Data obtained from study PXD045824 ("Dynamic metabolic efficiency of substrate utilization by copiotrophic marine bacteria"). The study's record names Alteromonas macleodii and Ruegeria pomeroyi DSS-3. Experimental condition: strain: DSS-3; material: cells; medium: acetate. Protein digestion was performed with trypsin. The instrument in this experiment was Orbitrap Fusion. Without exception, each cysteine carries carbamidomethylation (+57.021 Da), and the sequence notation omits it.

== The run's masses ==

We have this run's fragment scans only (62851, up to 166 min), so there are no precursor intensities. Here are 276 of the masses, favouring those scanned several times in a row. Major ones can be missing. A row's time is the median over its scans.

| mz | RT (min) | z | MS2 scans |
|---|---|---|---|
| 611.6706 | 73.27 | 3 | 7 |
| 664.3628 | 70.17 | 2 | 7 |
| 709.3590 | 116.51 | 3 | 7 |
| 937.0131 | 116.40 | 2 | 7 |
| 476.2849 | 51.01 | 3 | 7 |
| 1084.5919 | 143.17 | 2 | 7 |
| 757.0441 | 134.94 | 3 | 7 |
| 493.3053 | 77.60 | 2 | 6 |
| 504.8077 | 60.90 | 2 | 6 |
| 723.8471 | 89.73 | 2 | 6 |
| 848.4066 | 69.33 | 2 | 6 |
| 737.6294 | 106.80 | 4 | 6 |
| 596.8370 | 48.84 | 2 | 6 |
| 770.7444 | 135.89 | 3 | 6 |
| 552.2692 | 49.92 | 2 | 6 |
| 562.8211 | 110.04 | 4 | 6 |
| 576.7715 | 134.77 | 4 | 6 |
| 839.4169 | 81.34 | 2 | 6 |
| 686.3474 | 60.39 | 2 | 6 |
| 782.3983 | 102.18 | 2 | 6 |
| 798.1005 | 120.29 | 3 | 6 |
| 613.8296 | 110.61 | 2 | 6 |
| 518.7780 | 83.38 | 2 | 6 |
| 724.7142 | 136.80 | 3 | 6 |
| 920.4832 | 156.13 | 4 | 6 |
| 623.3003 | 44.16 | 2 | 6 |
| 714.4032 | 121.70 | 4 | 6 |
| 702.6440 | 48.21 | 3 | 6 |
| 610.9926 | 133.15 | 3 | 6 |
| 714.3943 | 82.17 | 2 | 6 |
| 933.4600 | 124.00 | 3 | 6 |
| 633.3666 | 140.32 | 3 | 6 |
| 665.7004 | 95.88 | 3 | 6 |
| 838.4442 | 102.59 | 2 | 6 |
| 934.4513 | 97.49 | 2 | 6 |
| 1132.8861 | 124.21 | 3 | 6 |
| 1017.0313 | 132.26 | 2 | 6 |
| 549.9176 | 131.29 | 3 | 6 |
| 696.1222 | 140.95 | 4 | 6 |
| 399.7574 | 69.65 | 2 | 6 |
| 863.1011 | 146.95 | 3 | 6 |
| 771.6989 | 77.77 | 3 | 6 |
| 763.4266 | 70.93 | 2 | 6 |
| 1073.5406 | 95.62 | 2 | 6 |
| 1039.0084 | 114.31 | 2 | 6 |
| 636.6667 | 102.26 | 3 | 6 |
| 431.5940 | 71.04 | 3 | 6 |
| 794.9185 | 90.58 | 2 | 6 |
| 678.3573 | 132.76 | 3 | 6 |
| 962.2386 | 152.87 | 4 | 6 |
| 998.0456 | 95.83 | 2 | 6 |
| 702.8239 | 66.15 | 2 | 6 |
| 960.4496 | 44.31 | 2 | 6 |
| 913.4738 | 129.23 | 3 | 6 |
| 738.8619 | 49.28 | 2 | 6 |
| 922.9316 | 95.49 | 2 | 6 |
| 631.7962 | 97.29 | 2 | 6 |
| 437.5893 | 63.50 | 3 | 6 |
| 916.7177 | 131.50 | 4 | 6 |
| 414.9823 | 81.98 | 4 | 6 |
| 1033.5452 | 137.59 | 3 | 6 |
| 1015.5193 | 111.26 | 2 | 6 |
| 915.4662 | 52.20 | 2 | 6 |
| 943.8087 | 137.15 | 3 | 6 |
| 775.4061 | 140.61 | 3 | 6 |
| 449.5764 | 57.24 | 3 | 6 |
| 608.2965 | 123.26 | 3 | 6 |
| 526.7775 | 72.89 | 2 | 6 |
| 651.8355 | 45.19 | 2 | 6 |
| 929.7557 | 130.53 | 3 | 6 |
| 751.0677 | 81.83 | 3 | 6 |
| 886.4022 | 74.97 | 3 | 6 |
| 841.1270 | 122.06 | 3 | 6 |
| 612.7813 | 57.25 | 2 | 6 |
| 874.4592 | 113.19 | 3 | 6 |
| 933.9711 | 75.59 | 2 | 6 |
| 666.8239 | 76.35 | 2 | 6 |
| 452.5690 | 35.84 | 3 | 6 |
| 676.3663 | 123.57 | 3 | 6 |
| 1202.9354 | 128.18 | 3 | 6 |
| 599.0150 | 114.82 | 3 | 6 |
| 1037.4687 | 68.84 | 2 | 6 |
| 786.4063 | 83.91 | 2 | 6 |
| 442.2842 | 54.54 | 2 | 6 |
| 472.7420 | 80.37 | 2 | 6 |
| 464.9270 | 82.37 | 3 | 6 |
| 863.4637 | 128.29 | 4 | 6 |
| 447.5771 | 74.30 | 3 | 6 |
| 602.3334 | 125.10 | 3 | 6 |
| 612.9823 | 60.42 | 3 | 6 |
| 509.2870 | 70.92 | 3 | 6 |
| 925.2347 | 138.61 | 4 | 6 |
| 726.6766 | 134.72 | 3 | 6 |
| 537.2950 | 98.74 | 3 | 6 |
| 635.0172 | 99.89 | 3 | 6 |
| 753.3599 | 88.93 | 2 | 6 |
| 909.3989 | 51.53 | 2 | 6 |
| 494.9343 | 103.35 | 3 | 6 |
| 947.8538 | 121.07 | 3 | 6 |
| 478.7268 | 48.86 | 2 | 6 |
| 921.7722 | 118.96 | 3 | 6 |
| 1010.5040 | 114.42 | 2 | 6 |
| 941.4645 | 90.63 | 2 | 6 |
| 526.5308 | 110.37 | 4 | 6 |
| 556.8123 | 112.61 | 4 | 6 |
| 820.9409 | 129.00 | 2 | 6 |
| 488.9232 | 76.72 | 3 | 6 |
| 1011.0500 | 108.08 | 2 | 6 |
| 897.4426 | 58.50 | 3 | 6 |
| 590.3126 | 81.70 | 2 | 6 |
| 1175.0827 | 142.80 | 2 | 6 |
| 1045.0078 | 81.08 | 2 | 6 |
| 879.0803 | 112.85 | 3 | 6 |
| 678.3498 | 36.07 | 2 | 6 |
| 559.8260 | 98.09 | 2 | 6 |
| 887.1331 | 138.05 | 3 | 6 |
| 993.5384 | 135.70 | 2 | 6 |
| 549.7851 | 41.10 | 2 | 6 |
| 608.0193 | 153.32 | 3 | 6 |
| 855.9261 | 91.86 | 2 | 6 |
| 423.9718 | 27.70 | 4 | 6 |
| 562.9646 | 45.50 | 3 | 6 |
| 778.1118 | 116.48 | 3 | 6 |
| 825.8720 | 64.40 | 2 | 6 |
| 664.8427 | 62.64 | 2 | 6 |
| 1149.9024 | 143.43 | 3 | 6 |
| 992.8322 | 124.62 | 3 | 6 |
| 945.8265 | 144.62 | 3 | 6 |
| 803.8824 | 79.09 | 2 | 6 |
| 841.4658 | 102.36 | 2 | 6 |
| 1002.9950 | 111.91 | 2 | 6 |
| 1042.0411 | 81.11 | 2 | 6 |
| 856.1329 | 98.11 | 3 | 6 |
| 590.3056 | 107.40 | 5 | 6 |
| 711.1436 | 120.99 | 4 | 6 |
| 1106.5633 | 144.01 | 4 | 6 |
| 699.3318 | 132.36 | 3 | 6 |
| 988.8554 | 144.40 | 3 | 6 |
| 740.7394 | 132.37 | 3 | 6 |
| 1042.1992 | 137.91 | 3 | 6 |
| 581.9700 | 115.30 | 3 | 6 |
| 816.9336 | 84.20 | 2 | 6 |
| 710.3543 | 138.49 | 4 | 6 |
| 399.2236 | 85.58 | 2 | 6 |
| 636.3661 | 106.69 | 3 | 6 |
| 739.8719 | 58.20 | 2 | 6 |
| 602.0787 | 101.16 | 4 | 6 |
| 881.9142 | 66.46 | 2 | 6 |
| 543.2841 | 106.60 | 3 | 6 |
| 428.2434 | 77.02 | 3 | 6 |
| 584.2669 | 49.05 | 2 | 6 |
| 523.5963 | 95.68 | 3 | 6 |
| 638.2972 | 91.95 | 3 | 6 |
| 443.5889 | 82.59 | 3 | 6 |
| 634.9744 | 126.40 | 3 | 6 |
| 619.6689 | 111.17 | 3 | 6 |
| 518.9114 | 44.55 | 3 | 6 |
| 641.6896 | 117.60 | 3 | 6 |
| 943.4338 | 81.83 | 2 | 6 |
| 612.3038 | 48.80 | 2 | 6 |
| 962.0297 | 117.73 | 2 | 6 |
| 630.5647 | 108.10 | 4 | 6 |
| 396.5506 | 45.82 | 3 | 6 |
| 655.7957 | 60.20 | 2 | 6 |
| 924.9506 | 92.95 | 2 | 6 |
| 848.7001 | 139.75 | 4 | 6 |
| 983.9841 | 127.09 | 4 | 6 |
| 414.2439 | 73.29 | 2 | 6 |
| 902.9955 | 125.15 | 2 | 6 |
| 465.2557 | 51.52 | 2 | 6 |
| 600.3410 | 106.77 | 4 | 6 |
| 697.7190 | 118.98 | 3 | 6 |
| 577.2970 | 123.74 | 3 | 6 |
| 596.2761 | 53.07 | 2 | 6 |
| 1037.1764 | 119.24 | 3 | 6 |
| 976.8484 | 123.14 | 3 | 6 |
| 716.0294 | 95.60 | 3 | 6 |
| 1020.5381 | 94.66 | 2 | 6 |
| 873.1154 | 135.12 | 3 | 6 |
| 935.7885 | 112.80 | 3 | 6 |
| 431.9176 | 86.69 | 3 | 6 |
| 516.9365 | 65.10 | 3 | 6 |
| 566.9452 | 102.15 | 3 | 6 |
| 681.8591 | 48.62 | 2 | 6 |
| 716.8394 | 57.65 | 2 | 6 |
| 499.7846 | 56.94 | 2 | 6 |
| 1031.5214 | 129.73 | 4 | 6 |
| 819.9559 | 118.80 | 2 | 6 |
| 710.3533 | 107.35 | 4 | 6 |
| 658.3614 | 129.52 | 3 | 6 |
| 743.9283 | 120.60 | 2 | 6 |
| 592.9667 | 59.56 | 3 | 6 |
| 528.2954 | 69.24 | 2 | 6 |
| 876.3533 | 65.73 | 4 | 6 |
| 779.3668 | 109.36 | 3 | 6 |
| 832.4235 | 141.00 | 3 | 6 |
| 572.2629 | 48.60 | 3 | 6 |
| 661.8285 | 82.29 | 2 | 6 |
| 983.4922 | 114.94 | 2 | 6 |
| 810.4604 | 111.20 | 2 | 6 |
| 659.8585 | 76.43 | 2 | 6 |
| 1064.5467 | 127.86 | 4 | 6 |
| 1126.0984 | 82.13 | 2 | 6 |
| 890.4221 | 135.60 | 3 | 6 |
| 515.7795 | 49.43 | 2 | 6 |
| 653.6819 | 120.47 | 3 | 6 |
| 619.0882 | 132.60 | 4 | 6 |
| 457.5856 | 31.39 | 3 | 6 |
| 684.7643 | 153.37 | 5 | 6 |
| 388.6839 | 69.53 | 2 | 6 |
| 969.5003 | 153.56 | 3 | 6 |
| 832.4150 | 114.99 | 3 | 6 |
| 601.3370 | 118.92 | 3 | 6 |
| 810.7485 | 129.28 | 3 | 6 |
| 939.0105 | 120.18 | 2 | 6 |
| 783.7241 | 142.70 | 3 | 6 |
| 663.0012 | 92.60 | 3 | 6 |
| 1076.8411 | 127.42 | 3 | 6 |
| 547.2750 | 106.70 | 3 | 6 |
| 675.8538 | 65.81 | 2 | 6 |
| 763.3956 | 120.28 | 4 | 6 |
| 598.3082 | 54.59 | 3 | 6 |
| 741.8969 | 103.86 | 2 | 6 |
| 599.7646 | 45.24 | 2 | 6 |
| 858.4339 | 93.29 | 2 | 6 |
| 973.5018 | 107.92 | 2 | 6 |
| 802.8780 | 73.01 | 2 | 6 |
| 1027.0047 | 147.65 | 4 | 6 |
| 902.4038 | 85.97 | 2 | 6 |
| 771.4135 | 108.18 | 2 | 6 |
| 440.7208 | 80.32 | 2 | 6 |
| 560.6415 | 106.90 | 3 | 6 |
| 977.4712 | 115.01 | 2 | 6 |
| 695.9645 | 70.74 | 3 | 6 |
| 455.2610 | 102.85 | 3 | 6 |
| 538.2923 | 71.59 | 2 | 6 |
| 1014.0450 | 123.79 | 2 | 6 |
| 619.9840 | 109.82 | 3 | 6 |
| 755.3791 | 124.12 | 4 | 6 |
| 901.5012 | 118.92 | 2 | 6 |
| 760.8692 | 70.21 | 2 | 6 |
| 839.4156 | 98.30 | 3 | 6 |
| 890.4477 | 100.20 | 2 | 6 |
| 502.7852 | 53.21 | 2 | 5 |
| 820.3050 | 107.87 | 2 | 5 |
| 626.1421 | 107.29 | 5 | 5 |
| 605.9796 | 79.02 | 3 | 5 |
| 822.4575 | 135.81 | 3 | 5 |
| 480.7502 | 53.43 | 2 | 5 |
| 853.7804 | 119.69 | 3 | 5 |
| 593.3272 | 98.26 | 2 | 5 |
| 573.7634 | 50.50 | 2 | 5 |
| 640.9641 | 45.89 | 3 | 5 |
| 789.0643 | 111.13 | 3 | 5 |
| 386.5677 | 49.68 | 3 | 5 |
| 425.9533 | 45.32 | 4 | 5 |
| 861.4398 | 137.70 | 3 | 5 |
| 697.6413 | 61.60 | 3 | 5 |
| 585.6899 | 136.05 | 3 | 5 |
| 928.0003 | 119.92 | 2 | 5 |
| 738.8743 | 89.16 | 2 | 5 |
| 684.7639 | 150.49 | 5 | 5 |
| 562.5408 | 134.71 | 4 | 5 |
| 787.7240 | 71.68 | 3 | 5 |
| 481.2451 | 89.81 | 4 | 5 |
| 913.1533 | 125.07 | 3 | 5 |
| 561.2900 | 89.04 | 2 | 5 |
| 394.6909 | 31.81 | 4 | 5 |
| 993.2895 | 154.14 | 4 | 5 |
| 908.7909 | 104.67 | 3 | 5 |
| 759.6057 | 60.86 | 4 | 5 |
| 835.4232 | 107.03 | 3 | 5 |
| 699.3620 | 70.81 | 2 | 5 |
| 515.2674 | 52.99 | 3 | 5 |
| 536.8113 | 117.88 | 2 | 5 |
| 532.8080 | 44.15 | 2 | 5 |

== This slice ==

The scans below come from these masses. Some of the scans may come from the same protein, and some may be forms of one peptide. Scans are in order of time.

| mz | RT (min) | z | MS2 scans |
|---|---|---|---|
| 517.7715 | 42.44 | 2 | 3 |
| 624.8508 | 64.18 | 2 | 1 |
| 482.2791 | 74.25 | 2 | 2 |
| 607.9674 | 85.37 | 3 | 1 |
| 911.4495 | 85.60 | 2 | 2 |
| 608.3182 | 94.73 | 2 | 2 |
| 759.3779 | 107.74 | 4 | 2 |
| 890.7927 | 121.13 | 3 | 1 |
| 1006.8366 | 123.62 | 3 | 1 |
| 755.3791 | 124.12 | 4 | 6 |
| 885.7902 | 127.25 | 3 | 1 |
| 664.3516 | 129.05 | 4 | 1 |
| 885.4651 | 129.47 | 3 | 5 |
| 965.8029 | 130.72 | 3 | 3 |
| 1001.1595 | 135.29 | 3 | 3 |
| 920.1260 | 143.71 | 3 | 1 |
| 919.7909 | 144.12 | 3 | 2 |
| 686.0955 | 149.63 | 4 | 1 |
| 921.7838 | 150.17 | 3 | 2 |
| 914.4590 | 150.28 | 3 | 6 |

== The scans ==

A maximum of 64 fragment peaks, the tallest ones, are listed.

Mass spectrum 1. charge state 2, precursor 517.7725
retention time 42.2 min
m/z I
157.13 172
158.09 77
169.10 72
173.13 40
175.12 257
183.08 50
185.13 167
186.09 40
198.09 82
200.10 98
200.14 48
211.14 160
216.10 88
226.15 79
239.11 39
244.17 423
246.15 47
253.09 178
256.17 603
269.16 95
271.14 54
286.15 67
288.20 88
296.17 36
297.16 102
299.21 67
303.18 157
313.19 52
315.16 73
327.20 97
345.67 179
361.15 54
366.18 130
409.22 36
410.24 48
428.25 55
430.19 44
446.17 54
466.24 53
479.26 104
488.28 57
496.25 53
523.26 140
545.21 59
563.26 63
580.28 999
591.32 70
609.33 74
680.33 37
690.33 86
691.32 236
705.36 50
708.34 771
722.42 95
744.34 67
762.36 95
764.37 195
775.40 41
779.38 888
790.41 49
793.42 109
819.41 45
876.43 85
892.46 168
Putative IDs:
1. AALAQGGYGAR	99%
Protein: Citrate lyase, beta subunit (citE, Q5LXD8)
Peak identities:
| m/z | ion |
|---|---|
| 580.28 | y6 |
| 779.38 | y8 |
| 708.34 | y7 |
| 256.17 | b3 |
| 175.12 | y1 |
| 691.32 | y7-NH3 |
| 157.13 | AL-CO internal |
| 892.46 | y9 |
| 185.13 | AL internal |
| 303.18 | y3 |
| 523.26 | y5 |
| 200.10 | AQ internal |
| 327.20 | b4 |
| 158.09 | y1-NH3 |
| 286.15 | y3-NH3 |
| 299.21 | a4 |
| 563.26 | y6-NH3 |
| 466.24 | y4 |
| 313.19 | LAQ internal |
| 246.15 | y2 |
| 186.09 | QG internal |
Probable co-eluting peptide: GTGGGGGPAFTR [z=2] - b3 216.10, y5 591.32, y9 819.41, y10 876.43

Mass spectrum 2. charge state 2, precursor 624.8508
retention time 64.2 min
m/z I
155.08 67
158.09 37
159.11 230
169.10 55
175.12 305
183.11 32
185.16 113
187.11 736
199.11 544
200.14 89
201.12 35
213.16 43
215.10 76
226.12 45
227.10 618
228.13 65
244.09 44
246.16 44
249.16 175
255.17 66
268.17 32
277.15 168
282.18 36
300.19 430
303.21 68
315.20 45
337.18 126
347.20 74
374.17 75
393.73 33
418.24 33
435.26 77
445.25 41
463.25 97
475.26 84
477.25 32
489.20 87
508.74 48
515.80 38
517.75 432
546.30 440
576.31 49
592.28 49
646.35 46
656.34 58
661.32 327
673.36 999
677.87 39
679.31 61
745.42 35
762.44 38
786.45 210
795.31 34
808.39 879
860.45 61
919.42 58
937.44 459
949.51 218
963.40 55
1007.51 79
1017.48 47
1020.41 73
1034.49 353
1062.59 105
Putative IDs:
1. SVLYIPGSKER	99%
Protein: Citrate lyase, beta subunit (citE, Q5LXD8)
Peak identities:
| m/z | ion |
|---|---|
| 673.36 | y6 |
| 187.11 | b2 |
| 300.19 | b3 |
| 175.12 | y1 |
| 159.11 | a2 |
| 949.51 | y8 |
| 786.45 | y7 |
| 337.18 | y6++ |
| 1062.59 | y9 |
| 463.25 | b4 |
| 475.26 | y8++ |
| 435.26 | a4 |
| 656.34 | y6-NH3 |
| 169.10 | b2-H2O |
| 576.31 | y5 |
| 445.25 | b4-H2O |
| 158.09 | y1-NH3 |
| 282.18 | b3-H2O |
| 393.73 | y7++ |
| 268.17 | IPG internal |
Probable co-eluting peptide: DVPEFDAQTAR [z=2] - b2 215.10, y2 246.16, y3 347.20, y5 546.30, y6 661.32, y7 808.39, y8 937.44, y9 1034.49

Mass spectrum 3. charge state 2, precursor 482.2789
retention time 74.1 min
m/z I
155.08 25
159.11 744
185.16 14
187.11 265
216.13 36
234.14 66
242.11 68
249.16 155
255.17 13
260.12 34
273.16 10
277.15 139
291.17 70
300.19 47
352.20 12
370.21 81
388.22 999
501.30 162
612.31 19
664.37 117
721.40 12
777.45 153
Against scan 2, this peptide measures about 285.14 Da lighter. The peaks in common include scan 2's b2 and b3. Moved by the same mass: that scan's y5 to 291.17 (y3 here), y6 to 388.22 (y4 here), y7 to 501.30 (y5 here), y8 to 664.37 (y6 here), y9 to 777.45 (y7 here).
Putative IDs:
1. SVLYIPGSK	99%
Protein: Citrate lyase, beta subunit (citE, Q5LXD8)
Peak identities:
| m/z | ion |
|---|---|
| 388.22 | y4 |
| 159.11 | a2 |
| 187.11 | b2 |
| 501.30 | y5 |
| 249.16 | LY-CO internal |
| 777.45 | y7 |
| 277.15 | LY internal |
| 664.37 | y6 |
| 370.21 | y4-H2O |
| 291.17 | y3 |
| 242.11 | PGS internal |
| 234.14 | y2 |
| 300.19 | b3 |
| 216.13 | y2-H2O |
| 155.08 | PG internal |
| 273.16 | y3-H2O |

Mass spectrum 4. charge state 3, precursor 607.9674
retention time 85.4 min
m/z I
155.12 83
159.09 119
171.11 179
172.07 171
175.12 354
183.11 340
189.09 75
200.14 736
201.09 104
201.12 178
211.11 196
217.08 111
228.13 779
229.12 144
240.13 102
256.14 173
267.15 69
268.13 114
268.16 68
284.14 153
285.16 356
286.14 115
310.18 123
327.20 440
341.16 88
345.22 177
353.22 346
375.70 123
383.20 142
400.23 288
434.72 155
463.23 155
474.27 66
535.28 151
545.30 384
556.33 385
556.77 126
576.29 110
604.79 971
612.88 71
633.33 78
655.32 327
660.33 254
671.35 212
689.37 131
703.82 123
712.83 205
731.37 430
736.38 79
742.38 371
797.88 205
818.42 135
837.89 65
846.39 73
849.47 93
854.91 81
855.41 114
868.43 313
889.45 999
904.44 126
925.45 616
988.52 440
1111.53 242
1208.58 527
Putative IDs:
1. INGLDTPWGHADAEAVR	99%
Protein: Citrate lyase, beta subunit (citE, Q5LXD8)
Peak identities:
| m/z | ion |
|---|---|
| 604.79 | y11++ |
| 228.13 | b2 |
| 200.14 | a2 |
| 925.45 | y9 |
| 1208.58 | y11 |
| 731.37 | y7 |
| 545.30 | y5 |
| 285.16 | b3 |
| 175.12 | y1 |
| 655.32 | y12++ |
| 868.43 | y8 |
| 660.33 | y6 |
| 1111.53 | y10 |
| 797.88 | y15++ |
| 712.83 | y13++ |
| 211.11 | b2-NH3 |
| 171.11 | GL internal |
| 201.12 | LD-CO internal |
| 345.22 | y3 |
| 256.14 | PW-CO internal |
| 172.07 | NG internal |
| 463.23 | y9++ |
| 434.72 | y8++ |
| 284.14 | PW internal |
| 229.12 | LD internal |
| 703.82 | y13-H2O++ |
| 159.09 | immonium W |
| 855.41 | y16++ isotope |
| 268.13 | b3-NH3 |
| 217.08 | DT internal |
| 201.09 | AE internal |
| 854.91 | y16++ |
| 189.09 | DT-CO internal |
| 846.39 | y16-NH3++ |
| 267.15 | b3-H2O |
| 474.27 | y4 |

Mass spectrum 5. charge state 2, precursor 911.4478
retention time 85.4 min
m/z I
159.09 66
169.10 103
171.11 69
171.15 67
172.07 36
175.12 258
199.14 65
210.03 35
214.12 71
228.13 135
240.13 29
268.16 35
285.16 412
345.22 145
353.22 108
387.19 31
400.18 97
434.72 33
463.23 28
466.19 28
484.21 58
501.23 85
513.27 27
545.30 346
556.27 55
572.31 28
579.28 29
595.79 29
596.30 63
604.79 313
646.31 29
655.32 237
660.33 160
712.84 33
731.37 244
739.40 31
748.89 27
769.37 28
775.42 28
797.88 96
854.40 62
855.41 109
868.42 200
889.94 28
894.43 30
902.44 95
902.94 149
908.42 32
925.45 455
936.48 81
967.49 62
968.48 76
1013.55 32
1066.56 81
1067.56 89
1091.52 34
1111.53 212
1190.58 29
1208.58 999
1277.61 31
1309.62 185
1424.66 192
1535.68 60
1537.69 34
Same neutral mass as scan 4, at another charge and at about the same time. The peaks in common include that scan's y9, y9++, y10, y11, y11++, y12++, y13++ and y15++.
Putative IDs:
1. INGLDTPWGHADAEAVR	99%
Protein: Citrate lyase, beta subunit (citE, Q5LXD8)
Peak identities:
| m/z | ion |
|---|---|
| 1208.58 | y11 |
| 925.45 | y9 |
| 285.16 | b3 |
| 545.30 | y5 |
| 604.79 | y11++ |
| 175.12 | y1 |
| 731.37 | y7 |
| 655.32 | y12++ |
| 1111.53 | y10 |
| 868.42 | y8 |
| 1424.66 | y13 |
| 1309.62 | y12 |
| 660.33 | y6 |
| 902.94 | p-NH3++ |
| 345.22 | y3 |
| 228.13 | b2 |
| 400.18 | NGLD internal |
| 797.88 | y15++ |
| 902.44 | p-H2O++ |
| 171.11 | GL internal |
| 159.09 | immonium W |
| 596.30 | b6-H2O |
| 556.27 | y10++ |
| 172.07 | NG internal |
| 1091.52 | b10 |
| 712.84 | y13++ |
| 434.72 | y8++ |
| 908.42 | y9-NH3 |
| 387.19 | GLDT internal |
| 1190.58 | y11-H2O |
| 646.31 | y12-H2O++ |
| 595.79 | y11-H2O++ |
| 769.37 | y14++ |
| 463.23 | y9++ |
| 513.27 | b5 |

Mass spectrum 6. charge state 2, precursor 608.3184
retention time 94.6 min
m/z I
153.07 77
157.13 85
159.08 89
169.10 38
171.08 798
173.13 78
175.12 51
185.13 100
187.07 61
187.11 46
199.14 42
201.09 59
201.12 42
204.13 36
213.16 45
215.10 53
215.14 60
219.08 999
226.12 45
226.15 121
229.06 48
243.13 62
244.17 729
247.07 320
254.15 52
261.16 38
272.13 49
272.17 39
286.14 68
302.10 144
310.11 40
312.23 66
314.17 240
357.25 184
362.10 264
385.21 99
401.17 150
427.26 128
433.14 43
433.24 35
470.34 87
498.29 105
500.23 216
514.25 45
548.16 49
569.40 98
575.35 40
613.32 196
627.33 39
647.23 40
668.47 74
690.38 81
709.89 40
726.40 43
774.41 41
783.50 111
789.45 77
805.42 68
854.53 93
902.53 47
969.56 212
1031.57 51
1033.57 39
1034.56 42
Putative IDs:
1. DMDADVVLLPK	99%
Protein: Citrate lyase, beta subunit (citE, Q5LXD8)
Peak identities:
| m/z | ion |
|---|---|
| 219.08 | a2 |
| 244.17 | y2 |
| 247.07 | b2 |
| 362.10 | b3 |
| 314.17 | DVV internal |
| 969.56 | y9 |
| 357.25 | y3 |
| 401.17 | DADV internal |
| 302.10 | DAD internal |
| 427.26 | DVVL internal |
| 226.15 | y2-H2O |
| 783.50 | y7 |
| 385.21 | ADVV internal |
| 569.40 | y5 |
| 854.53 | y8 |
| 159.08 | DA-CO internal |
| 470.34 | y4 |
| 668.47 | y6 |
| 286.14 | ADV internal |
| 312.23 | VVL internal |
| 187.07 | DA internal |
| 215.10 | DV internal |
| 548.16 | b5 |
| 229.06 | b2-H2O |
| 187.11 | DV-CO internal |
| 213.16 | VL internal |
| 433.14 | b4 |
| 199.14 | VV internal |
| 647.23 | b6 |

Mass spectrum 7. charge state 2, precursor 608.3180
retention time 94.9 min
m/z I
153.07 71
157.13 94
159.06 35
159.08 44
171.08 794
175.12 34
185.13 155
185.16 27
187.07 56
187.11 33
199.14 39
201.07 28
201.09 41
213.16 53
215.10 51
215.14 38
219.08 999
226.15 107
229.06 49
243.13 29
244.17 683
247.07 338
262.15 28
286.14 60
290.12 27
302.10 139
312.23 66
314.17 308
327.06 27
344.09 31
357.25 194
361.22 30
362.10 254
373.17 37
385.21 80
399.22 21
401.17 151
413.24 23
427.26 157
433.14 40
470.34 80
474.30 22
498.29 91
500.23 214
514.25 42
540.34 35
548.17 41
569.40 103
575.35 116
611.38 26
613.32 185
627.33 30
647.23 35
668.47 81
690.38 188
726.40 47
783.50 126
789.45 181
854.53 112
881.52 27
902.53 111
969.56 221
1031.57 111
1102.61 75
The same precursor as scan 6 and at about the same time. Recurring here: scan 6's b6, y2, y3, y5, y6, y7, y8 and y9.
Putative IDs:
1. DMDADVVLLPK	99%
Protein: Citrate lyase, beta subunit (citE, Q5LXD8)
Peak identities:
| m/z | ion |
|---|---|
| 219.08 | a2 |
| 244.17 | y2 |
| 247.07 | b2 |
| 314.17 | DVV internal |
| 362.10 | b3 |
| 969.56 | y9 |
| 357.25 | y3 |
| 427.26 | DVVL internal |
| 401.17 | DADV internal |
| 302.10 | DAD internal |
| 783.50 | y7 |
| 854.53 | y8 |
| 226.15 | y2-H2O |
| 569.40 | y5 |
| 668.47 | y6 |
| 385.21 | ADVV internal |
| 312.23 | VVL internal |
| 286.14 | ADV internal |
| 187.07 | DA internal |
| 213.16 | VL internal |
| 215.10 | DV internal |
| 229.06 | b2-H2O |
| 159.08 | DA-CO internal |
| 548.17 | b5 |
| 433.14 | b4 |
| 199.14 | VV internal |
| 647.23 | b6 |
| 187.11 | DV-CO internal |
| 344.09 | b3-H2O |
| 185.16 | VL-CO internal |

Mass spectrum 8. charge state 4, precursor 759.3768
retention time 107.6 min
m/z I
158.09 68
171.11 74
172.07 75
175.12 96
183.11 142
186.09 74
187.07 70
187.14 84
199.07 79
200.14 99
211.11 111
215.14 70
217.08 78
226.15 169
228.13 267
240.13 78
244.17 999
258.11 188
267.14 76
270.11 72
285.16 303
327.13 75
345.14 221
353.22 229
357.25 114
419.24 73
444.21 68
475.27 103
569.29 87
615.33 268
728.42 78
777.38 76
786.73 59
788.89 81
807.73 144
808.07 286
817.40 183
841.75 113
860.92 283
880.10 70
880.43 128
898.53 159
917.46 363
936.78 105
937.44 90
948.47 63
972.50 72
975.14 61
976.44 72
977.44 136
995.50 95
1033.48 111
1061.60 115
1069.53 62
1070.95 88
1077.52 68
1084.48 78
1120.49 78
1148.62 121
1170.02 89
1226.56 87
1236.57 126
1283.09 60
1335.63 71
Compared with scan 5, the neutral mass is about 1212.60 Da heavier. Recurring here: that scan's b2 and b3. Shifted by that mass, divided by the ion's charge: that scan's y9++ to 1069.53 (y20++ here).
Putative IDs:
1. INGLDTPWGHADAEAVRDM(ox)DADVVLLPK	90%
Protein: Citrate lyase, beta subunit (citE, Q5LXD8)
Peak identities:
| m/z | ion |
|---|---|
| 244.17 | y2 |
| 917.46 | y25+++ |
| 285.16 | b3 |
| 808.07 | y22+++ isotope |
| 228.13 | b2 |
| 226.15 | y2-H2O |
| 807.73 | y22+++ |
| 357.25 | y3 |
| 211.11 | b2-NH3 |
| 1033.48 | b19++ |
| 200.14 | a2 |
| 937.44 | b9-NH3 |
| 267.14 | b3-H2O |
| 972.50 | y18++ |
| 1069.53 | y20++ |
| 1283.09 | b24++ |
Probable co-eluting peptide: AGELSYGIIPELEK [z=2] - b3 258.11, y5 615.33, y6 728.42, y8 898.53, y10 1148.62

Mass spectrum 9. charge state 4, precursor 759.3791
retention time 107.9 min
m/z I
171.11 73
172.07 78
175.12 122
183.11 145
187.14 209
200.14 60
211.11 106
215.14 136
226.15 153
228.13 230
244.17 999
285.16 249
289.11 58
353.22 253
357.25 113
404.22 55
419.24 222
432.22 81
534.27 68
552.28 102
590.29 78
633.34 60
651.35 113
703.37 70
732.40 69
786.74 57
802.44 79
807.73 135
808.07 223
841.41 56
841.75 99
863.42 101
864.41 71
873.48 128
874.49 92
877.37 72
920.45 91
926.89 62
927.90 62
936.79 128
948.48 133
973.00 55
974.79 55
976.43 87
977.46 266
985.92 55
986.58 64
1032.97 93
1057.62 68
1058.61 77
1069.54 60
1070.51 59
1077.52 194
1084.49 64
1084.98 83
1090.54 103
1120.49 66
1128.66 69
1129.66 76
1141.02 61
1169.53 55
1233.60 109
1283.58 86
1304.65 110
Same precursor as scan 8 and at about the same time. Shared peaks include that scan's b2, b3, y2, y3 and y22+++.
Putative IDs:
1. INGLDTPWGHADAEAVRDM(ox)DADVVLLPK	90%
Protein: Citrate lyase, beta subunit (citE, Q5LXD8)
Peak identities:
| m/z | ion |
|---|---|
| 244.17 | y2 |
| 285.16 | b3 |
| 228.13 | b2 |
| 808.07 | y22+++ isotope |
| 226.15 | y2-H2O |
| 807.73 | y22+++ |
| 357.25 | y3 |
| 211.11 | b2-NH3 |
| 841.75 | y23+++ isotope |
| 200.14 | a2 |
| 841.41 | y23+++ |
Probable co-eluting peptide: SSNVAALAVLADATGR [z=2] - y1 175.12, b3 289.11, y4 404.22, y6 590.29, y7 703.37, y8 802.44, y9 873.48

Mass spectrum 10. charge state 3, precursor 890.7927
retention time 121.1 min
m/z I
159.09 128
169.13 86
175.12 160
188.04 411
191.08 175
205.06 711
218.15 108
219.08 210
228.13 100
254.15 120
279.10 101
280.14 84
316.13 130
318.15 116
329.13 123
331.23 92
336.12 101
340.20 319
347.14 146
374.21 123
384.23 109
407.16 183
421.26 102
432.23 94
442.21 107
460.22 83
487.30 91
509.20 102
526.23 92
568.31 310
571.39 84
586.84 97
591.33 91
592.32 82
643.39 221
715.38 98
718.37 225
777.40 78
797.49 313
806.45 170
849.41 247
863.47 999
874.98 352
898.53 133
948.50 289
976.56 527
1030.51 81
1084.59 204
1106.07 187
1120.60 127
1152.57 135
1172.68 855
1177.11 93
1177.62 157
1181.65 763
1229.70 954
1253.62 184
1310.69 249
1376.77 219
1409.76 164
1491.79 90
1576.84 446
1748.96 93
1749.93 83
Putative IDs:
1. GM(ox)LNAAQIAAHPLLTGFVMGTNDLAK	90%
Protein: Citrate lyase, beta subunit (citE, Q5LXD8)
Peak identities:
| m/z | ion |
|---|---|
| 205.06 | b2 |
| 1576.84 | y15 |
| 849.41 | y8 |
| 718.37 | y7 |
| 1084.59 | y21++ |
| 1253.62 | y12 |
| 1177.62 | y23++ isotope |
| 1152.57 | y11 |
| 254.15 | b3-CH4SO |
| 318.15 | b3 |
| 218.15 | y2 |
| 1177.11 | y23++ |
| 331.23 | y3 |
Probable co-eluting peptide: SMAGLWEFPGGKVEPGETPEVALIR [z=3] - y1 175.12, b2 219.08, b4 347.14, b5 460.22, y5 571.39, y7 797.49, y8 898.53, y11 1181.65, y12 1310.69, y13 1409.76, y17 1748.96

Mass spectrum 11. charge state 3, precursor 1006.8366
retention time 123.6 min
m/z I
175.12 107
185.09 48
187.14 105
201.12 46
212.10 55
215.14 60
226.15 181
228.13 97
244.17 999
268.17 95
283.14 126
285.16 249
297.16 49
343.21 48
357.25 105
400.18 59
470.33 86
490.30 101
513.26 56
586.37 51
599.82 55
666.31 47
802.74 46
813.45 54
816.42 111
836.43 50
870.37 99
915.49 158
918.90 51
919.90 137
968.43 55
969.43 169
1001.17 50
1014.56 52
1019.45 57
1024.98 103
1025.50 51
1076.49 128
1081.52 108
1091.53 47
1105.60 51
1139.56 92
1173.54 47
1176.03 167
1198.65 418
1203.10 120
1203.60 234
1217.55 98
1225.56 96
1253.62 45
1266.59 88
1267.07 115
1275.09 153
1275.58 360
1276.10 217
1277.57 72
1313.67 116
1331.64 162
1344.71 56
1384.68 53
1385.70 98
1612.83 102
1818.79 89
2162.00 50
Compared with scan 8, this peptide measures about 15.99 Da lighter. Shared peaks include that scan's b2, b3, y2 and y3. Shifted by that mass, divided by the ion's charge: scan 8's b24++ to 1275.09.
Putative IDs:
1. INGLDTPWGHADAEAVRDMDADVVLLPK	90%
Protein: Citrate lyase, beta subunit (citE, Q5LXD8)
Peak identities:
| m/z | ion |
|---|---|
| 244.17 | y2 |
| 1275.58 | b24++ isotope |
| 285.16 | b3 |
| 1203.60 | y22++ isotope |
| 226.15 | y2-H2O |
| 1176.03 | b22++ |
| 1331.64 | b25++ |
| 1275.09 | b24++ |
| 1203.10 | y22++ |
| 357.25 | y3 |
| 228.13 | b2 |
| 1225.56 | b23++ |
| 1266.59 | b24-NH3++ |
| 470.33 | y4 |
| 1277.57 | b12 |
| 400.18 | NGLD internal |
| 513.26 | b5 |
| 1001.17 | p-NH3+++ |
| 666.31 | b13-NH3++ |
| 1091.53 | b10 |
| 1253.62 | y23++ |

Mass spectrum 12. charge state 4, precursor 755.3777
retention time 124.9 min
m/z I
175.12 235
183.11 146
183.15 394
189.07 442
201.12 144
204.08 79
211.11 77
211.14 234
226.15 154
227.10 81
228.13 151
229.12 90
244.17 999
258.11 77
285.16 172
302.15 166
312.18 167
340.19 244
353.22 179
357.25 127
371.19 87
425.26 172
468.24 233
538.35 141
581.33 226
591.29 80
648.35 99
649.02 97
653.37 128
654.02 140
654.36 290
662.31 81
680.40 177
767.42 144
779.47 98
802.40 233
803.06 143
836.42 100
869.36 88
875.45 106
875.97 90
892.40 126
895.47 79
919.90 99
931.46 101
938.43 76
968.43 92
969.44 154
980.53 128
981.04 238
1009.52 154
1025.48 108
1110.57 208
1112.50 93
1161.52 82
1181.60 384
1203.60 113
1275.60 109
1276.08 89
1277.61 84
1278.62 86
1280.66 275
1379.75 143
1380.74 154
The same neutral mass as scan 11, at another charge. The peaks in common include that scan's b2, b3, y2 and y3.
Putative IDs:
1. INGLDTPWGHADAEAVRDMDADVVLLPK	90%
Protein: Citrate lyase, beta subunit (citE, Q5LXD8)
Peak identities:
| m/z | ion |
|---|---|
| 244.17 | y2 |
| 802.40 | y22+++ |
| 285.16 | b3 |
| 226.15 | y2-H2O |
| 228.13 | b2 |
| 357.25 | y3 |
| 1025.48 | b19++ |
| 1278.62 | b12 isotope |
| 1277.61 | b12 |
| 211.11 | b2-NH3 |
Probable co-eluting peptide: MGLPIEQLVVATNQNDILHR [z=3] - y1 175.12, b2 189.07, b3 302.15, y2 312.18, y3 425.26, y4 538.35, y5 653.37, y6 767.42, y7 895.47, y8 1009.52, y9 1110.57, y10 1181.60, y11 1280.66, y12 1379.75

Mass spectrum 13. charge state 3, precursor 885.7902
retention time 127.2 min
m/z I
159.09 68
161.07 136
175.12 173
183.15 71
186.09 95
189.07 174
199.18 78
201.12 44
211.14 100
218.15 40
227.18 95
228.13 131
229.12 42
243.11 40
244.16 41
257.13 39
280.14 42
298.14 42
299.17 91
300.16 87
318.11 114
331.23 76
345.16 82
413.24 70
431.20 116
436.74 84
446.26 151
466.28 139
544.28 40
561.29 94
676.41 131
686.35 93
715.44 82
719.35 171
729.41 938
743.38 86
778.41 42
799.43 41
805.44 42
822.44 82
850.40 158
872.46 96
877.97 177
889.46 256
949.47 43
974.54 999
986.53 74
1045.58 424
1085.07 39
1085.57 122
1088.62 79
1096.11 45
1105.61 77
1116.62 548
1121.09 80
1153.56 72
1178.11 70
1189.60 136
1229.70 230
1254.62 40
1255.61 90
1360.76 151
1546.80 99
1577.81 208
Putative IDs:
1. GMLNAAQIAAHPLLTGFVMGTN(deam)DLAK	90%
Protein: Citrate lyase, beta subunit (citE, Q5LXD8)
Peak identities:
| m/z | ion |
|---|---|
| 1577.81 | y15 |
| 189.07 | b2 |
| 719.35 | y7 |
| 850.40 | y8 |
| 446.26 | y4 |
| 161.07 | a2 |
| 561.29 | y5 |
| 331.23 | y3 |
| 1153.56 | y11 |
| 201.12 | y2-NH3 |
| 949.47 | y9 |
| 218.15 | y2 |
| 1085.07 | y21++ |

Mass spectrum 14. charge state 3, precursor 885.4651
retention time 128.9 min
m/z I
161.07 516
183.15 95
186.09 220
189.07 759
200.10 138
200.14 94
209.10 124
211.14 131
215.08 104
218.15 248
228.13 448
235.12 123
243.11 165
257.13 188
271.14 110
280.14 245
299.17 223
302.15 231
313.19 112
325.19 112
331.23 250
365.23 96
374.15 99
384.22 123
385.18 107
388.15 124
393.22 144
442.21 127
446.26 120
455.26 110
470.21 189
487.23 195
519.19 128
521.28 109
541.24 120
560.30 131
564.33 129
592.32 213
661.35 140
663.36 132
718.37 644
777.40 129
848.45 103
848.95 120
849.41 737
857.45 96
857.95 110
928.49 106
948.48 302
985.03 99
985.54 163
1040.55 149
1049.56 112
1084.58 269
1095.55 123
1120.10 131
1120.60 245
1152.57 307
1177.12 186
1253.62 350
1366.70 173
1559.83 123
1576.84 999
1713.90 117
Against scan 13, this peptide measures about 0.98 Da lighter. Shared peaks include that scan's b2, y2, y3 and y4. Moved by the same mass: that scan's y5 to 560.30, y7 to 718.37, y8 to 849.41, y9 to 948.48, y11 to 1152.57.
Putative IDs:
1. GMLNAAQIAAHPLLTGFVMGTNDLAK	99%
Protein: Citrate lyase, beta subunit (citE, Q5LXD8)
Peak identities:
| m/z | ion |
|---|---|
| 1576.84 | y15 |
| 189.07 | b2 |
| 849.41 | y8 |
| 718.37 | y7 |
| 161.07 | a2 |
| 228.13 | LN internal |
| 1253.62 | y12 |
| 1152.57 | y11 |
| 948.48 | y9 |
| 1084.58 | y21++ |
| 331.23 | y3 |
| 218.15 | y2 |
| 280.14 | AAH internal |
| 1120.60 | y22++ isotope |
| 302.15 | b3 |
| 299.17 | LNA internal |
| 186.09 | NA internal |
| 487.23 | b5 |
| 470.21 | b5-NH3 |
| 1177.12 | y23++ |
| 1366.70 | y13 |
| 985.54 | y19++ isotope |
| 1040.55 | y20-NH3++ |
| 393.22 | IAAH internal |
| 661.35 | y6 |
| 200.10 | AQ internal |
| 211.14 | PL internal |
| 1120.10 | y22++ |
| 560.30 | y5 |
| 209.10 | AH internal |
| 388.15 | GTND internal |
| 235.12 | HP internal |
| 384.22 | AAQI internal |
| 1095.55 | y10 |
| 1559.83 | b16 |
| 446.26 | y4 |
| 541.24 | b6-NH3 |
| 848.95 | y16-H2O++ isotope |
| 1713.90 | y16 |
| 313.19 | AQI internal |
| 271.14 | AAQ internal |
| 857.95 | y16++ isotope |
| 385.18 | NAAQ internal |
| 928.49 | y18++ |
| 848.45 | y16-H2O++ |
| 985.03 | y19++ |
| 857.45 | y16++ |
| 183.15 | PL-CO internal |
| 200.14 | y2-H2O |

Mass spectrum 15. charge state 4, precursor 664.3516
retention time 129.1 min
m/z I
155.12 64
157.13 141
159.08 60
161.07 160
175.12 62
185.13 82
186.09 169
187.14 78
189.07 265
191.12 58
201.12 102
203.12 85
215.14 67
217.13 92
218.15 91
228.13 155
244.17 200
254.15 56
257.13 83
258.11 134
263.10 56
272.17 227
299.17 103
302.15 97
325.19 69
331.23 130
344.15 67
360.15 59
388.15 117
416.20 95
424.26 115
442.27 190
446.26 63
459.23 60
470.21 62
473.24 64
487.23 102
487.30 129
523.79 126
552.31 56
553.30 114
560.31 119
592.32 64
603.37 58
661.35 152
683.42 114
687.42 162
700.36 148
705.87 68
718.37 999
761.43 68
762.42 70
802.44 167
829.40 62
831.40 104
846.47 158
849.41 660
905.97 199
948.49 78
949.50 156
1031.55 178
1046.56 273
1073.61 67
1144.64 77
The same neutral mass as scan 14, in a different charge state and at about the same time. The peaks in common include scan 14's y2, y3, y4, y5, y6, y7, y8 and y9.
Putative IDs:
1. GMLNAAQIAAHPLLTGFVMGTNDLAK	90%
Protein: Citrate lyase, beta subunit (citE, Q5LXD8)
Peak identities:
| m/z | ion |
|---|---|
| 718.37 | y7 |
| 849.41 | y8 |
| 189.07 | b2 |
| 186.09 | NA internal |
| 161.07 | a2 |
| 228.13 | LN internal |
| 661.35 | y6 |
| 700.36 | y7-H2O |
| 157.13 | IA-CO internal |
| 331.23 | y3 |
| 560.31 | y5 |
| 388.15 | GTND internal |
| 831.40 | y8-H2O |
| 299.17 | LNA internal |
| 201.12 | y2-NH3 |
| 487.23 | b5 |
| 302.15 | b3 |
| 218.15 | y2 |
| 257.13 | NAA internal |
| 185.13 | IA internal |
| 948.49 | y9 |
| 187.14 | LT-CO internal |
| 215.14 | LT internal |
| 446.26 | y4 |
| 470.21 | b5-NH3 |
| 159.08 | TG internal |
Probable co-eluting peptide: AADIDFLTIGQYLQPTPK [z=3] - y2 244.17, b3 258.11, y4 442.27, y7 846.47, y9 1031.55, y10 1144.64

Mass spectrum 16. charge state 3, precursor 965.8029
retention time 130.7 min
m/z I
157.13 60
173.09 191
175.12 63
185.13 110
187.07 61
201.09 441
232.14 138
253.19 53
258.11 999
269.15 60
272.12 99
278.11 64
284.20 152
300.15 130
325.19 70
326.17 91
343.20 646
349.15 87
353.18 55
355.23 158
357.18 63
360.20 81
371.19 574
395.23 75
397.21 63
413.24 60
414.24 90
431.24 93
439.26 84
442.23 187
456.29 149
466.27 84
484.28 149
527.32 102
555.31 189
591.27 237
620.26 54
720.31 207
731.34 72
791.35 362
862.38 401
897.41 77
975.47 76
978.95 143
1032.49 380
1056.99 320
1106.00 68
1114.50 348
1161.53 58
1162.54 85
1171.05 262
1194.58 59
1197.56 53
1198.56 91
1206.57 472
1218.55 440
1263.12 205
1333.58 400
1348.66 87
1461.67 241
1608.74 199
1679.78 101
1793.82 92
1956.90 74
Putative IDs:
1. AEGLIAIDGVYNAFKDGEGLAAECAQGR	99%
Protein: Citrate lyase, beta subunit (citE, Q5LXD8)
Peak identities:
| m/z | ion |
|---|---|
| 258.11 | b3 |
| 343.20 | a4 |
| 371.19 | b4 |
| 1206.57 | y23++ |
| 201.09 | b2 |
| 1218.55 | y12 |
| 862.38 | y8 |
| 1333.58 | y13 |
| 1032.49 | y10 |
| 791.35 | y7 |
| 1114.50 | y21++ |
| 1056.99 | y20++ |
| 1171.05 | y22++ |
| 1461.67 | y14 |
| 591.27 | y5 |
| 720.31 | y6 |
| 1263.12 | y24++ |
| 1608.74 | y15 |
| 173.09 | a2 |
| 555.31 | b6 |
| 355.23 | GLIA internal |
| 284.20 | GLI internal |
| 484.28 | b5 |
| 978.95 | y18++ |
| 232.14 | y2 |
| 300.15 | EGL internal |
| 185.13 | IA internal |
| 527.32 | a6 |
| 1679.78 | y16 |
| 272.12 | DGV internal |
| 431.24 | y4 |
| 1793.82 | y17 |
| 349.15 | YNA internal |
| 1162.54 | y22-NH3++ |
| 466.27 | b5-H2O |
| 360.20 | y3 |
| 897.41 | y17++ |
| 975.47 | y9 |
| 1956.90 | y18 |
| 731.34 | y14++ |
| 1106.00 | y21-NH3++ |
| 278.11 | YN internal |
| 357.18 | AIDG internal |
| 175.12 | y1 |
| 187.07 | EG internal |
| 413.24 | EGLI internal |
| 157.13 | IA-CO internal |
| 1161.53 | y11 |
| 353.18 | b4-H2O |
| 1197.56 | y23-H2O++ |

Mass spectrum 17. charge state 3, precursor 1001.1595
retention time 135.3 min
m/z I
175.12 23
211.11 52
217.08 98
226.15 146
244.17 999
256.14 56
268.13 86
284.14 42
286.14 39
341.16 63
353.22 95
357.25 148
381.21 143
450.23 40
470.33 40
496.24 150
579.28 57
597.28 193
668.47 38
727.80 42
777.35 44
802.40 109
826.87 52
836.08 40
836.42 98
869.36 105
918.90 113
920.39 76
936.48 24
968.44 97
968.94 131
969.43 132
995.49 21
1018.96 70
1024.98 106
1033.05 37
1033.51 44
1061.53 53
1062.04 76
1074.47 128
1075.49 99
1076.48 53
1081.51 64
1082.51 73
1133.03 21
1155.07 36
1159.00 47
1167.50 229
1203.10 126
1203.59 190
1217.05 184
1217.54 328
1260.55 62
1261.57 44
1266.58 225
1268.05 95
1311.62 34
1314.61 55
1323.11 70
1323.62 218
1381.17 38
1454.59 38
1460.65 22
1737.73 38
Relative to scan 12, this peptide measures about 17.03 Da lighter. Shared peaks include scan 12's y2 and y3. Shifted by that mass: that scan's b2 to 211.11, b3 to 268.13.
Putative IDs:
1. IN(-nh3)GLDTPWGHADAEAVRDMDADVVLLPK	70%
Protein: Citrate lyase, beta subunit (citE, Q5LXD8), if the peptide is right
Peak identities:
| m/z | ion |
|---|---|
| 244.17 | y2 |
| 1217.54 | b23++ isotope |
| 1167.50 | b22++ |
| 1266.58 | b24++ |
| 597.28 | b6 |
| 1217.05 | b23++ |
| 496.24 | b5 |
| 357.25 | y3 |
| 226.15 | y2-H2O |
| 381.21 | b4 |
| 1074.47 | b20++ |
| 1203.10 | y22++ |
| 217.08 | DT internal |
| 353.22 | a4 |
| 268.13 | b3 |
| 1062.04 | y20++ isotope |
| 1323.11 | b25++ |
| 341.16 | PWG internal |
| 1260.55 | b12 |
| 579.28 | b6-H2O |
| 256.14 | PW-CO internal |
| 1314.61 | b25-NH3++ |
| 1061.53 | y20++ |
| 211.11 | b2 |
| 1159.00 | b22-NH3++ |
| 284.14 | PW internal |
| 470.33 | y4 |
| 286.14 | GLD internal |
| 668.47 | y6 |
| 1460.65 | b14 |
| 995.49 | p-NH3+++ |

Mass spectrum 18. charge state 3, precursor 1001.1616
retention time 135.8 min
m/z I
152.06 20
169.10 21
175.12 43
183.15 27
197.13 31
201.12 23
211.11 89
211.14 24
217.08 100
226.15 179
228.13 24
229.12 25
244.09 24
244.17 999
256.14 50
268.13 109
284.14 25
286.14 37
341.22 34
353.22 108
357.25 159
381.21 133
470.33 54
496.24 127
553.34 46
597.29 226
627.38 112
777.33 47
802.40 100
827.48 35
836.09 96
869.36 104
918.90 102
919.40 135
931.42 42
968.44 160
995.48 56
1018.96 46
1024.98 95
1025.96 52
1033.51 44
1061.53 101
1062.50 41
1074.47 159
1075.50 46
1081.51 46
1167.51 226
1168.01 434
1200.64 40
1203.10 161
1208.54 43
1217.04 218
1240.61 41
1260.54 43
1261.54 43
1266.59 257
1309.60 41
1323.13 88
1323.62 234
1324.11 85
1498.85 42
Putative IDs:
1. IN(-nh3)GLDTPWGHADAEAVRDMDADVVLLPK	35%
Protein: Citrate lyase, beta subunit (citE, Q5LXD8), if the peptide is right
Peak identities:
| m/z | ion |
|---|---|
| 244.17 | y2 |
| 1168.01 | b22++ isotope |
| 1266.59 | b24++ |
| 1323.62 | b25++ isotope |
| 1167.51 | b22++ |
| 597.29 | b6 |
| 1217.04 | b23++ |
| 226.15 | y2-H2O |
| 1203.10 | y22++ |
| 357.25 | y3 |
| 1074.47 | b20++ |
| 381.21 | b4 |
| 496.24 | b5 |
| 268.13 | b3 |
| 353.22 | a4 |
| 1061.53 | y20++ |
| 217.08 | DT internal |
| 211.11 | b2 |
| 1323.13 | b25++ |
| 995.48 | p-NH3+++ |
| 470.33 | y4 |
| 256.14 | PW-CO internal |
| 1208.54 | b23-NH3++ |
| 286.14 | GLD internal |
| 183.15 | LP-CO internal |
| 229.12 | LD internal |
| 284.14 | PW internal |
| 211.14 | LP internal |
| 201.12 | LD-CO internal |

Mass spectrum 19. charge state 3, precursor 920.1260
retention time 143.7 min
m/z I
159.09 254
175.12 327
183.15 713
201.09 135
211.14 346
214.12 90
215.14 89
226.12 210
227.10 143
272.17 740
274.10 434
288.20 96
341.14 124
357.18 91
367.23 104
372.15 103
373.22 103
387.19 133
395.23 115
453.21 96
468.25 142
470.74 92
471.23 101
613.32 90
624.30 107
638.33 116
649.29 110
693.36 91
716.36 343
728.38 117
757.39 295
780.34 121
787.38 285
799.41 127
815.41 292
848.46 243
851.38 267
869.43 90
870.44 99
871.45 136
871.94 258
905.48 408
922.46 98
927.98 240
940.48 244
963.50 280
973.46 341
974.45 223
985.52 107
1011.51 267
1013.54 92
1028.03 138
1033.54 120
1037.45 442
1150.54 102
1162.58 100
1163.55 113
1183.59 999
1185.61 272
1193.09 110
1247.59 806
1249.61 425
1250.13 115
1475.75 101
Putative IDs:
1. VGGAADVDALAAITGDLPIWAMM(ox)ETPR via the M+1 peak	85%
2. VGGAADVDALAAITGDLPIWAM(ox)METPR via the M+1 peak	10%
Protein: Citrate lyase, beta subunit (citE, Q5LXD8)
Peak identities (first sequence):
| m/z | ion |
|---|---|
| 1183.59 | y10-CH4SO |
| 1247.59 | y10 |
| 272.17 | y2 |
| 1037.45 | y8 |
| 274.10 | TGD internal |
| 973.46 | y8-CH4SO |
| 175.12 | y1 |
| 787.38 | y7-CH4SO |
| 851.38 | y7 |
| 1011.51 | b12 |
| 159.09 | immonium W |
| 940.48 | b11 |
| 1028.03 | y19-H2O++ |
| 387.19 | ITGD internal |
| 780.34 | y6 |
| 649.29 | y5 |
| 1193.09 | y22-NH3++ |
| 624.30 | y10++ |
| 373.22 | y3 |
| 1150.54 | y9 |
| 471.23 | b6 |
| 870.44 | b10 isotope |
| 922.46 | b11-H2O |
| 453.21 | b6-H2O |
| 357.18 | AADV internal |
| 214.12 | b3 |
| 869.43 | b10 |

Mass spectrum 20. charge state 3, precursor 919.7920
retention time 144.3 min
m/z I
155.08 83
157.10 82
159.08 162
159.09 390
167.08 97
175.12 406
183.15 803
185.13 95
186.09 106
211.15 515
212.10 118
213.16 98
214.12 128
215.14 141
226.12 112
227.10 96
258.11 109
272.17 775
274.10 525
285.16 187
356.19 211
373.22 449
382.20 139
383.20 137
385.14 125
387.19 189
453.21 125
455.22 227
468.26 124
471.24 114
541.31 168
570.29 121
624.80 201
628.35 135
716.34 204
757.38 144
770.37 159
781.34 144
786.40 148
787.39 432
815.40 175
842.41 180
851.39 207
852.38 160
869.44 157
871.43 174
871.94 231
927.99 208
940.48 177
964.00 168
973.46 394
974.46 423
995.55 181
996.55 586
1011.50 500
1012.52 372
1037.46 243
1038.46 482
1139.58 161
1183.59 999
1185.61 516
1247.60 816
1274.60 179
Putative IDs:
1. VGGAADVDALAAITGDLPIWAM(ox)METPR	60%
2. VGGAADVDALAAITGDLPIWAMM(ox)ETPR	35%
Protein: Citrate lyase, beta subunit (citE, Q5LXD8)
Peak identities (first sequence):
| m/z | ion |
|---|---|
| 1247.60 | y10 |
| 272.17 | y2 |
| 274.10 | TGD internal |
| 373.22 | y3 |
| 974.46 | y8-CH4SO isotope |
| 175.12 | y1 |
| 973.46 | y8-CH4SO |
| 159.09 | immonium W |
| 1037.46 | y8 |
| 356.19 | b5 |
| 716.34 | y6-CH4SO |
| 387.19 | ITGD internal |
| 285.16 | b4 |
| 940.48 | b11 |
| 869.44 | b10 |
| 383.20 | GDLP internal |
| 214.12 | b3 |
| 453.21 | b6-H2O |
| 468.26 | PIWA internal |
| 570.29 | b7 |
| 258.11 | AAD internal |
| 186.09 | GGA internal |
| 157.10 | b2 |

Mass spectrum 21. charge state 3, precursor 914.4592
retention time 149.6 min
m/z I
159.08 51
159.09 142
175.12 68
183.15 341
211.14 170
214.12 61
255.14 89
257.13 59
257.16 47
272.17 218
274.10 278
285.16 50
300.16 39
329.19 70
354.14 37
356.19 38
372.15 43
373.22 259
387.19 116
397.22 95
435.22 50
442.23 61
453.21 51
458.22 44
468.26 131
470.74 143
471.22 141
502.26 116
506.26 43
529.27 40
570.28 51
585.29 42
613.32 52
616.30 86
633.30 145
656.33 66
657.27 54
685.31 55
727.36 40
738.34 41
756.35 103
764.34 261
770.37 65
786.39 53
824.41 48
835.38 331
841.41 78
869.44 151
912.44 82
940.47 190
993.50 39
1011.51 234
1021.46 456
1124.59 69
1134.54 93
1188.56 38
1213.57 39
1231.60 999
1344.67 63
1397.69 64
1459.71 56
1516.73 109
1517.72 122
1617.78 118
Putative IDs:
1. VGGAADVDALAAITGDLPIWAMMETPR	99%
Protein: Citrate lyase, beta subunit (citE, Q5LXD8)
Peak identities:
| m/z | ion |
|---|---|
| 1231.60 | y10 |
| 1021.46 | y8 |
| 183.15 | LP-CO internal |
| 835.38 | y7 |
| 274.10 | TGD internal |
| 764.34 | y6 |
| 373.22 | y3 |
| 1011.51 | b12 |
| 272.17 | y2 |
| 940.47 | b11 |
| 211.14 | LP internal |
| 869.44 | b10 |
| 633.30 | y5 |
| 159.09 | immonium W |
| 471.22 | b6 |
| 468.26 | PIWA internal |
| 1517.72 | y13 isotope |
| 1617.78 | y14 |
| 502.26 | y4 |
| 387.19 | ITGD internal |
| 1516.73 | y13 |
| 756.35 | b9 |
| 397.22 | PIW internal |
| 1134.54 | y9 |
| 255.14 | y2-NH3 |
| 616.30 | y10++ |
| 1124.59 | b13 |
| 175.12 | y1 |
| 1397.69 | b16 |
| 1344.67 | y11 |
| 214.12 | b3 |
| 257.13 | GGAA internal |
| 1459.71 | y12 |
| 685.31 | b8 |
| 570.28 | b7 |
| 453.21 | b6-H2O |
| 159.08 | TG internal |
| 285.16 | b4 |
| 257.16 | a4 |
| 738.34 | b9-H2O |
| 993.50 | y18++ |
| 300.16 | DAL internal |
| 356.19 | b5 |

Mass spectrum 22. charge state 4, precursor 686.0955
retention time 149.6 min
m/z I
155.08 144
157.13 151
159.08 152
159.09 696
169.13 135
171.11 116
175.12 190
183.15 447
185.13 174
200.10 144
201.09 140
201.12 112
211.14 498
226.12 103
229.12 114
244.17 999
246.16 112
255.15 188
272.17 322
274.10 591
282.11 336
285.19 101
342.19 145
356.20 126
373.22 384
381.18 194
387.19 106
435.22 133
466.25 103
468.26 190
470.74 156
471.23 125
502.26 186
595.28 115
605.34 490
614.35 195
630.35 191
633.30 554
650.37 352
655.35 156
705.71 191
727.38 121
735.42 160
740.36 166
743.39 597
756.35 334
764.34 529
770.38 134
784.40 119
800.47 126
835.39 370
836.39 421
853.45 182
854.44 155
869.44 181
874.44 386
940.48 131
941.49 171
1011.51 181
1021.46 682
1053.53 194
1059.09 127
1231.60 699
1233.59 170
The same neutral mass as scan 21, at another charge and at about the same time. Shared peaks include that scan's y2, y3, y4, y5, y6, y7, y8 and y10.
Putative IDs:
1. VGGAADVDALAAITGDLPIWAMMETPR	99%
Protein: Citrate lyase, beta subunit (citE, Q5LXD8)
Peak identities:
| m/z | ion |
|---|---|
| 1231.60 | y10 |
| 159.09 | immonium W |
| 1021.46 | y8 |
| 274.10 | TGD internal |
| 633.30 | y5 |
| 764.34 | y6 |
| 373.22 | y3 |
| 835.39 | y7 |
| 756.35 | b9 |
| 272.17 | y2 |
| 175.12 | y1 |
| 468.26 | PIWA internal |
| 255.15 | y2-NH3 |
| 502.26 | y4 |
| 869.44 | b10 |
| 1011.51 | b12 |
| 200.10 | GAA internal |
| 940.48 | b11 |
| 356.20 | b5 |
| 471.23 | b6 |
| 387.19 | ITGD internal |

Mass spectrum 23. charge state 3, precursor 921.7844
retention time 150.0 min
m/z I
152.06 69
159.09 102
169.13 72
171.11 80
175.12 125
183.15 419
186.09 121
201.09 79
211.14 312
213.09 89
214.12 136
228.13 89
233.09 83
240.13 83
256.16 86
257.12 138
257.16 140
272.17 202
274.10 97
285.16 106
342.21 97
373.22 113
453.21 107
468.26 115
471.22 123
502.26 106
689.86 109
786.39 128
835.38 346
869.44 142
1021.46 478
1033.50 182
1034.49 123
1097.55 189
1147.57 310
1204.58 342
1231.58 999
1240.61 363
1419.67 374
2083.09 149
Against scan 21, this peptide measures about 21.98 Da heavier. Recurring here: scan 21's b6, y1, y2, y3, y4, y7, y8 and y10. Shifted by that mass: scan 21's b12 to 1033.50, b16 to 1419.67.
Putative IDs:
1. VGGAADVDALAAITGDLPIWAMMETPR with a sodium ion in place of a proton (+21.982 Da) (unlocalised)	90%
Protein: Citrate lyase, beta subunit (citE, Q5LXD8)
Peak identities:
| m/z | ion |
|---|---|
| 1231.58 | y10 |
| 1021.46 | y8 |
| 183.15 | LP-CO internal |
| 1419.67 | b16 |
| 835.38 | y7 |
| 1204.58 | y22++ |
| 211.14 | LP internal |
| 272.17 | y2 |
| 1097.55 | y20++ |
| 1033.50 | b12 |
| 257.16 | a4 |
| 257.12 | GGAA internal |
| 214.12 | b3 |
| 175.12 | y1 |
| 471.22 | b6 |
| 186.09 | GGA internal |
| 468.26 | PIWA internal |
| 373.22 | y3 |
| 453.21 | b6-H2O |
| 285.16 | b4 |
| 502.26 | y4 |
| 159.09 | immonium W |
| 274.10 | TGD internal |
| 256.16 | ALA internal |

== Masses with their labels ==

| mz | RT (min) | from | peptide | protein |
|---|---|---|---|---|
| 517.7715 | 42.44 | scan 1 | AALAQGGYGAR | citE |
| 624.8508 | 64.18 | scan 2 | SVLYIPGSKER | citE |
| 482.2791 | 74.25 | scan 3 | SVLYIPGSK | citE |
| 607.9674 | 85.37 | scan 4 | INGLDTPWGHADAEAVR | citE |
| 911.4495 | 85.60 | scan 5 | INGLDTPWGHADAEAVR | citE |
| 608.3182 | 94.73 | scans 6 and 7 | DMDADVVLLPK | citE |
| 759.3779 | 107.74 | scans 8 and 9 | INGLDTPWGHADAEAVRDM(ox)DADVVLLPK | citE |
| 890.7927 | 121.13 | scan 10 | GM(ox)LNAAQIAAHPLLTGFVMGTNDLAK | citE |
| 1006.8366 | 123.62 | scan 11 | INGLDTPWGHADAEAVRDMDADVVLLPK | citE |
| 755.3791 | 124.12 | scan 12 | INGLDTPWGHADAEAVRDMDADVVLLPK | citE |
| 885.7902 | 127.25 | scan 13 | GMLNAAQIAAHPLLTGFVMGTN(deam)DLAK | citE |
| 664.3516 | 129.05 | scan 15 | GMLNAAQIAAHPLLTGFVMGTNDLAK | citE |
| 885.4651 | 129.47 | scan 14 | GMLNAAQIAAHPLLTGFVMGTNDLAK | citE |
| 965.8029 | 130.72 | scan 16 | AEGLIAIDGVYNAFKDGEGLAAECAQGR | citE |
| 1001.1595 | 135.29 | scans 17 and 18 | IN(-nh3)GLDTPWGHADAEAVRDMDADVVLLPK (uncertain) | citE, if the peptide is right |
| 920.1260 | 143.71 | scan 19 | VGGAADVDALAAITGDLPIWAMM(ox)ETPR via the M+1 peak (site uncertain) | citE |
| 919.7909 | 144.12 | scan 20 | VGGAADVDALAAITGDLPIWAM(ox)METPR (site uncertain) | citE |
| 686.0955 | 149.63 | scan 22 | VGGAADVDALAAITGDLPIWAMMETPR | citE |
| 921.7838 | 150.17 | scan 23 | VGGAADVDALAAITGDLPIWAMMETPR + a sodium ion in place of a proton (+21.982 Da) (site open) | citE |
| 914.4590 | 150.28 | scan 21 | VGGAADVDALAAITGDLPIWAMMETPR | citE |

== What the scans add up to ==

- Scans 1, 2, 3, 4, 5, 6, 7, 8, 9, 10, 11, 12, 13, 14, 15, 16, 19, 20, 21, 22 and 23: 9 peptides of Citrate lyase, beta subunit (citE, Q5LXD8). These scans cover residues 10-20, 55-65, 71-151 and 177-204 of its 285 residues. Scans 17 and 18 may belong here too.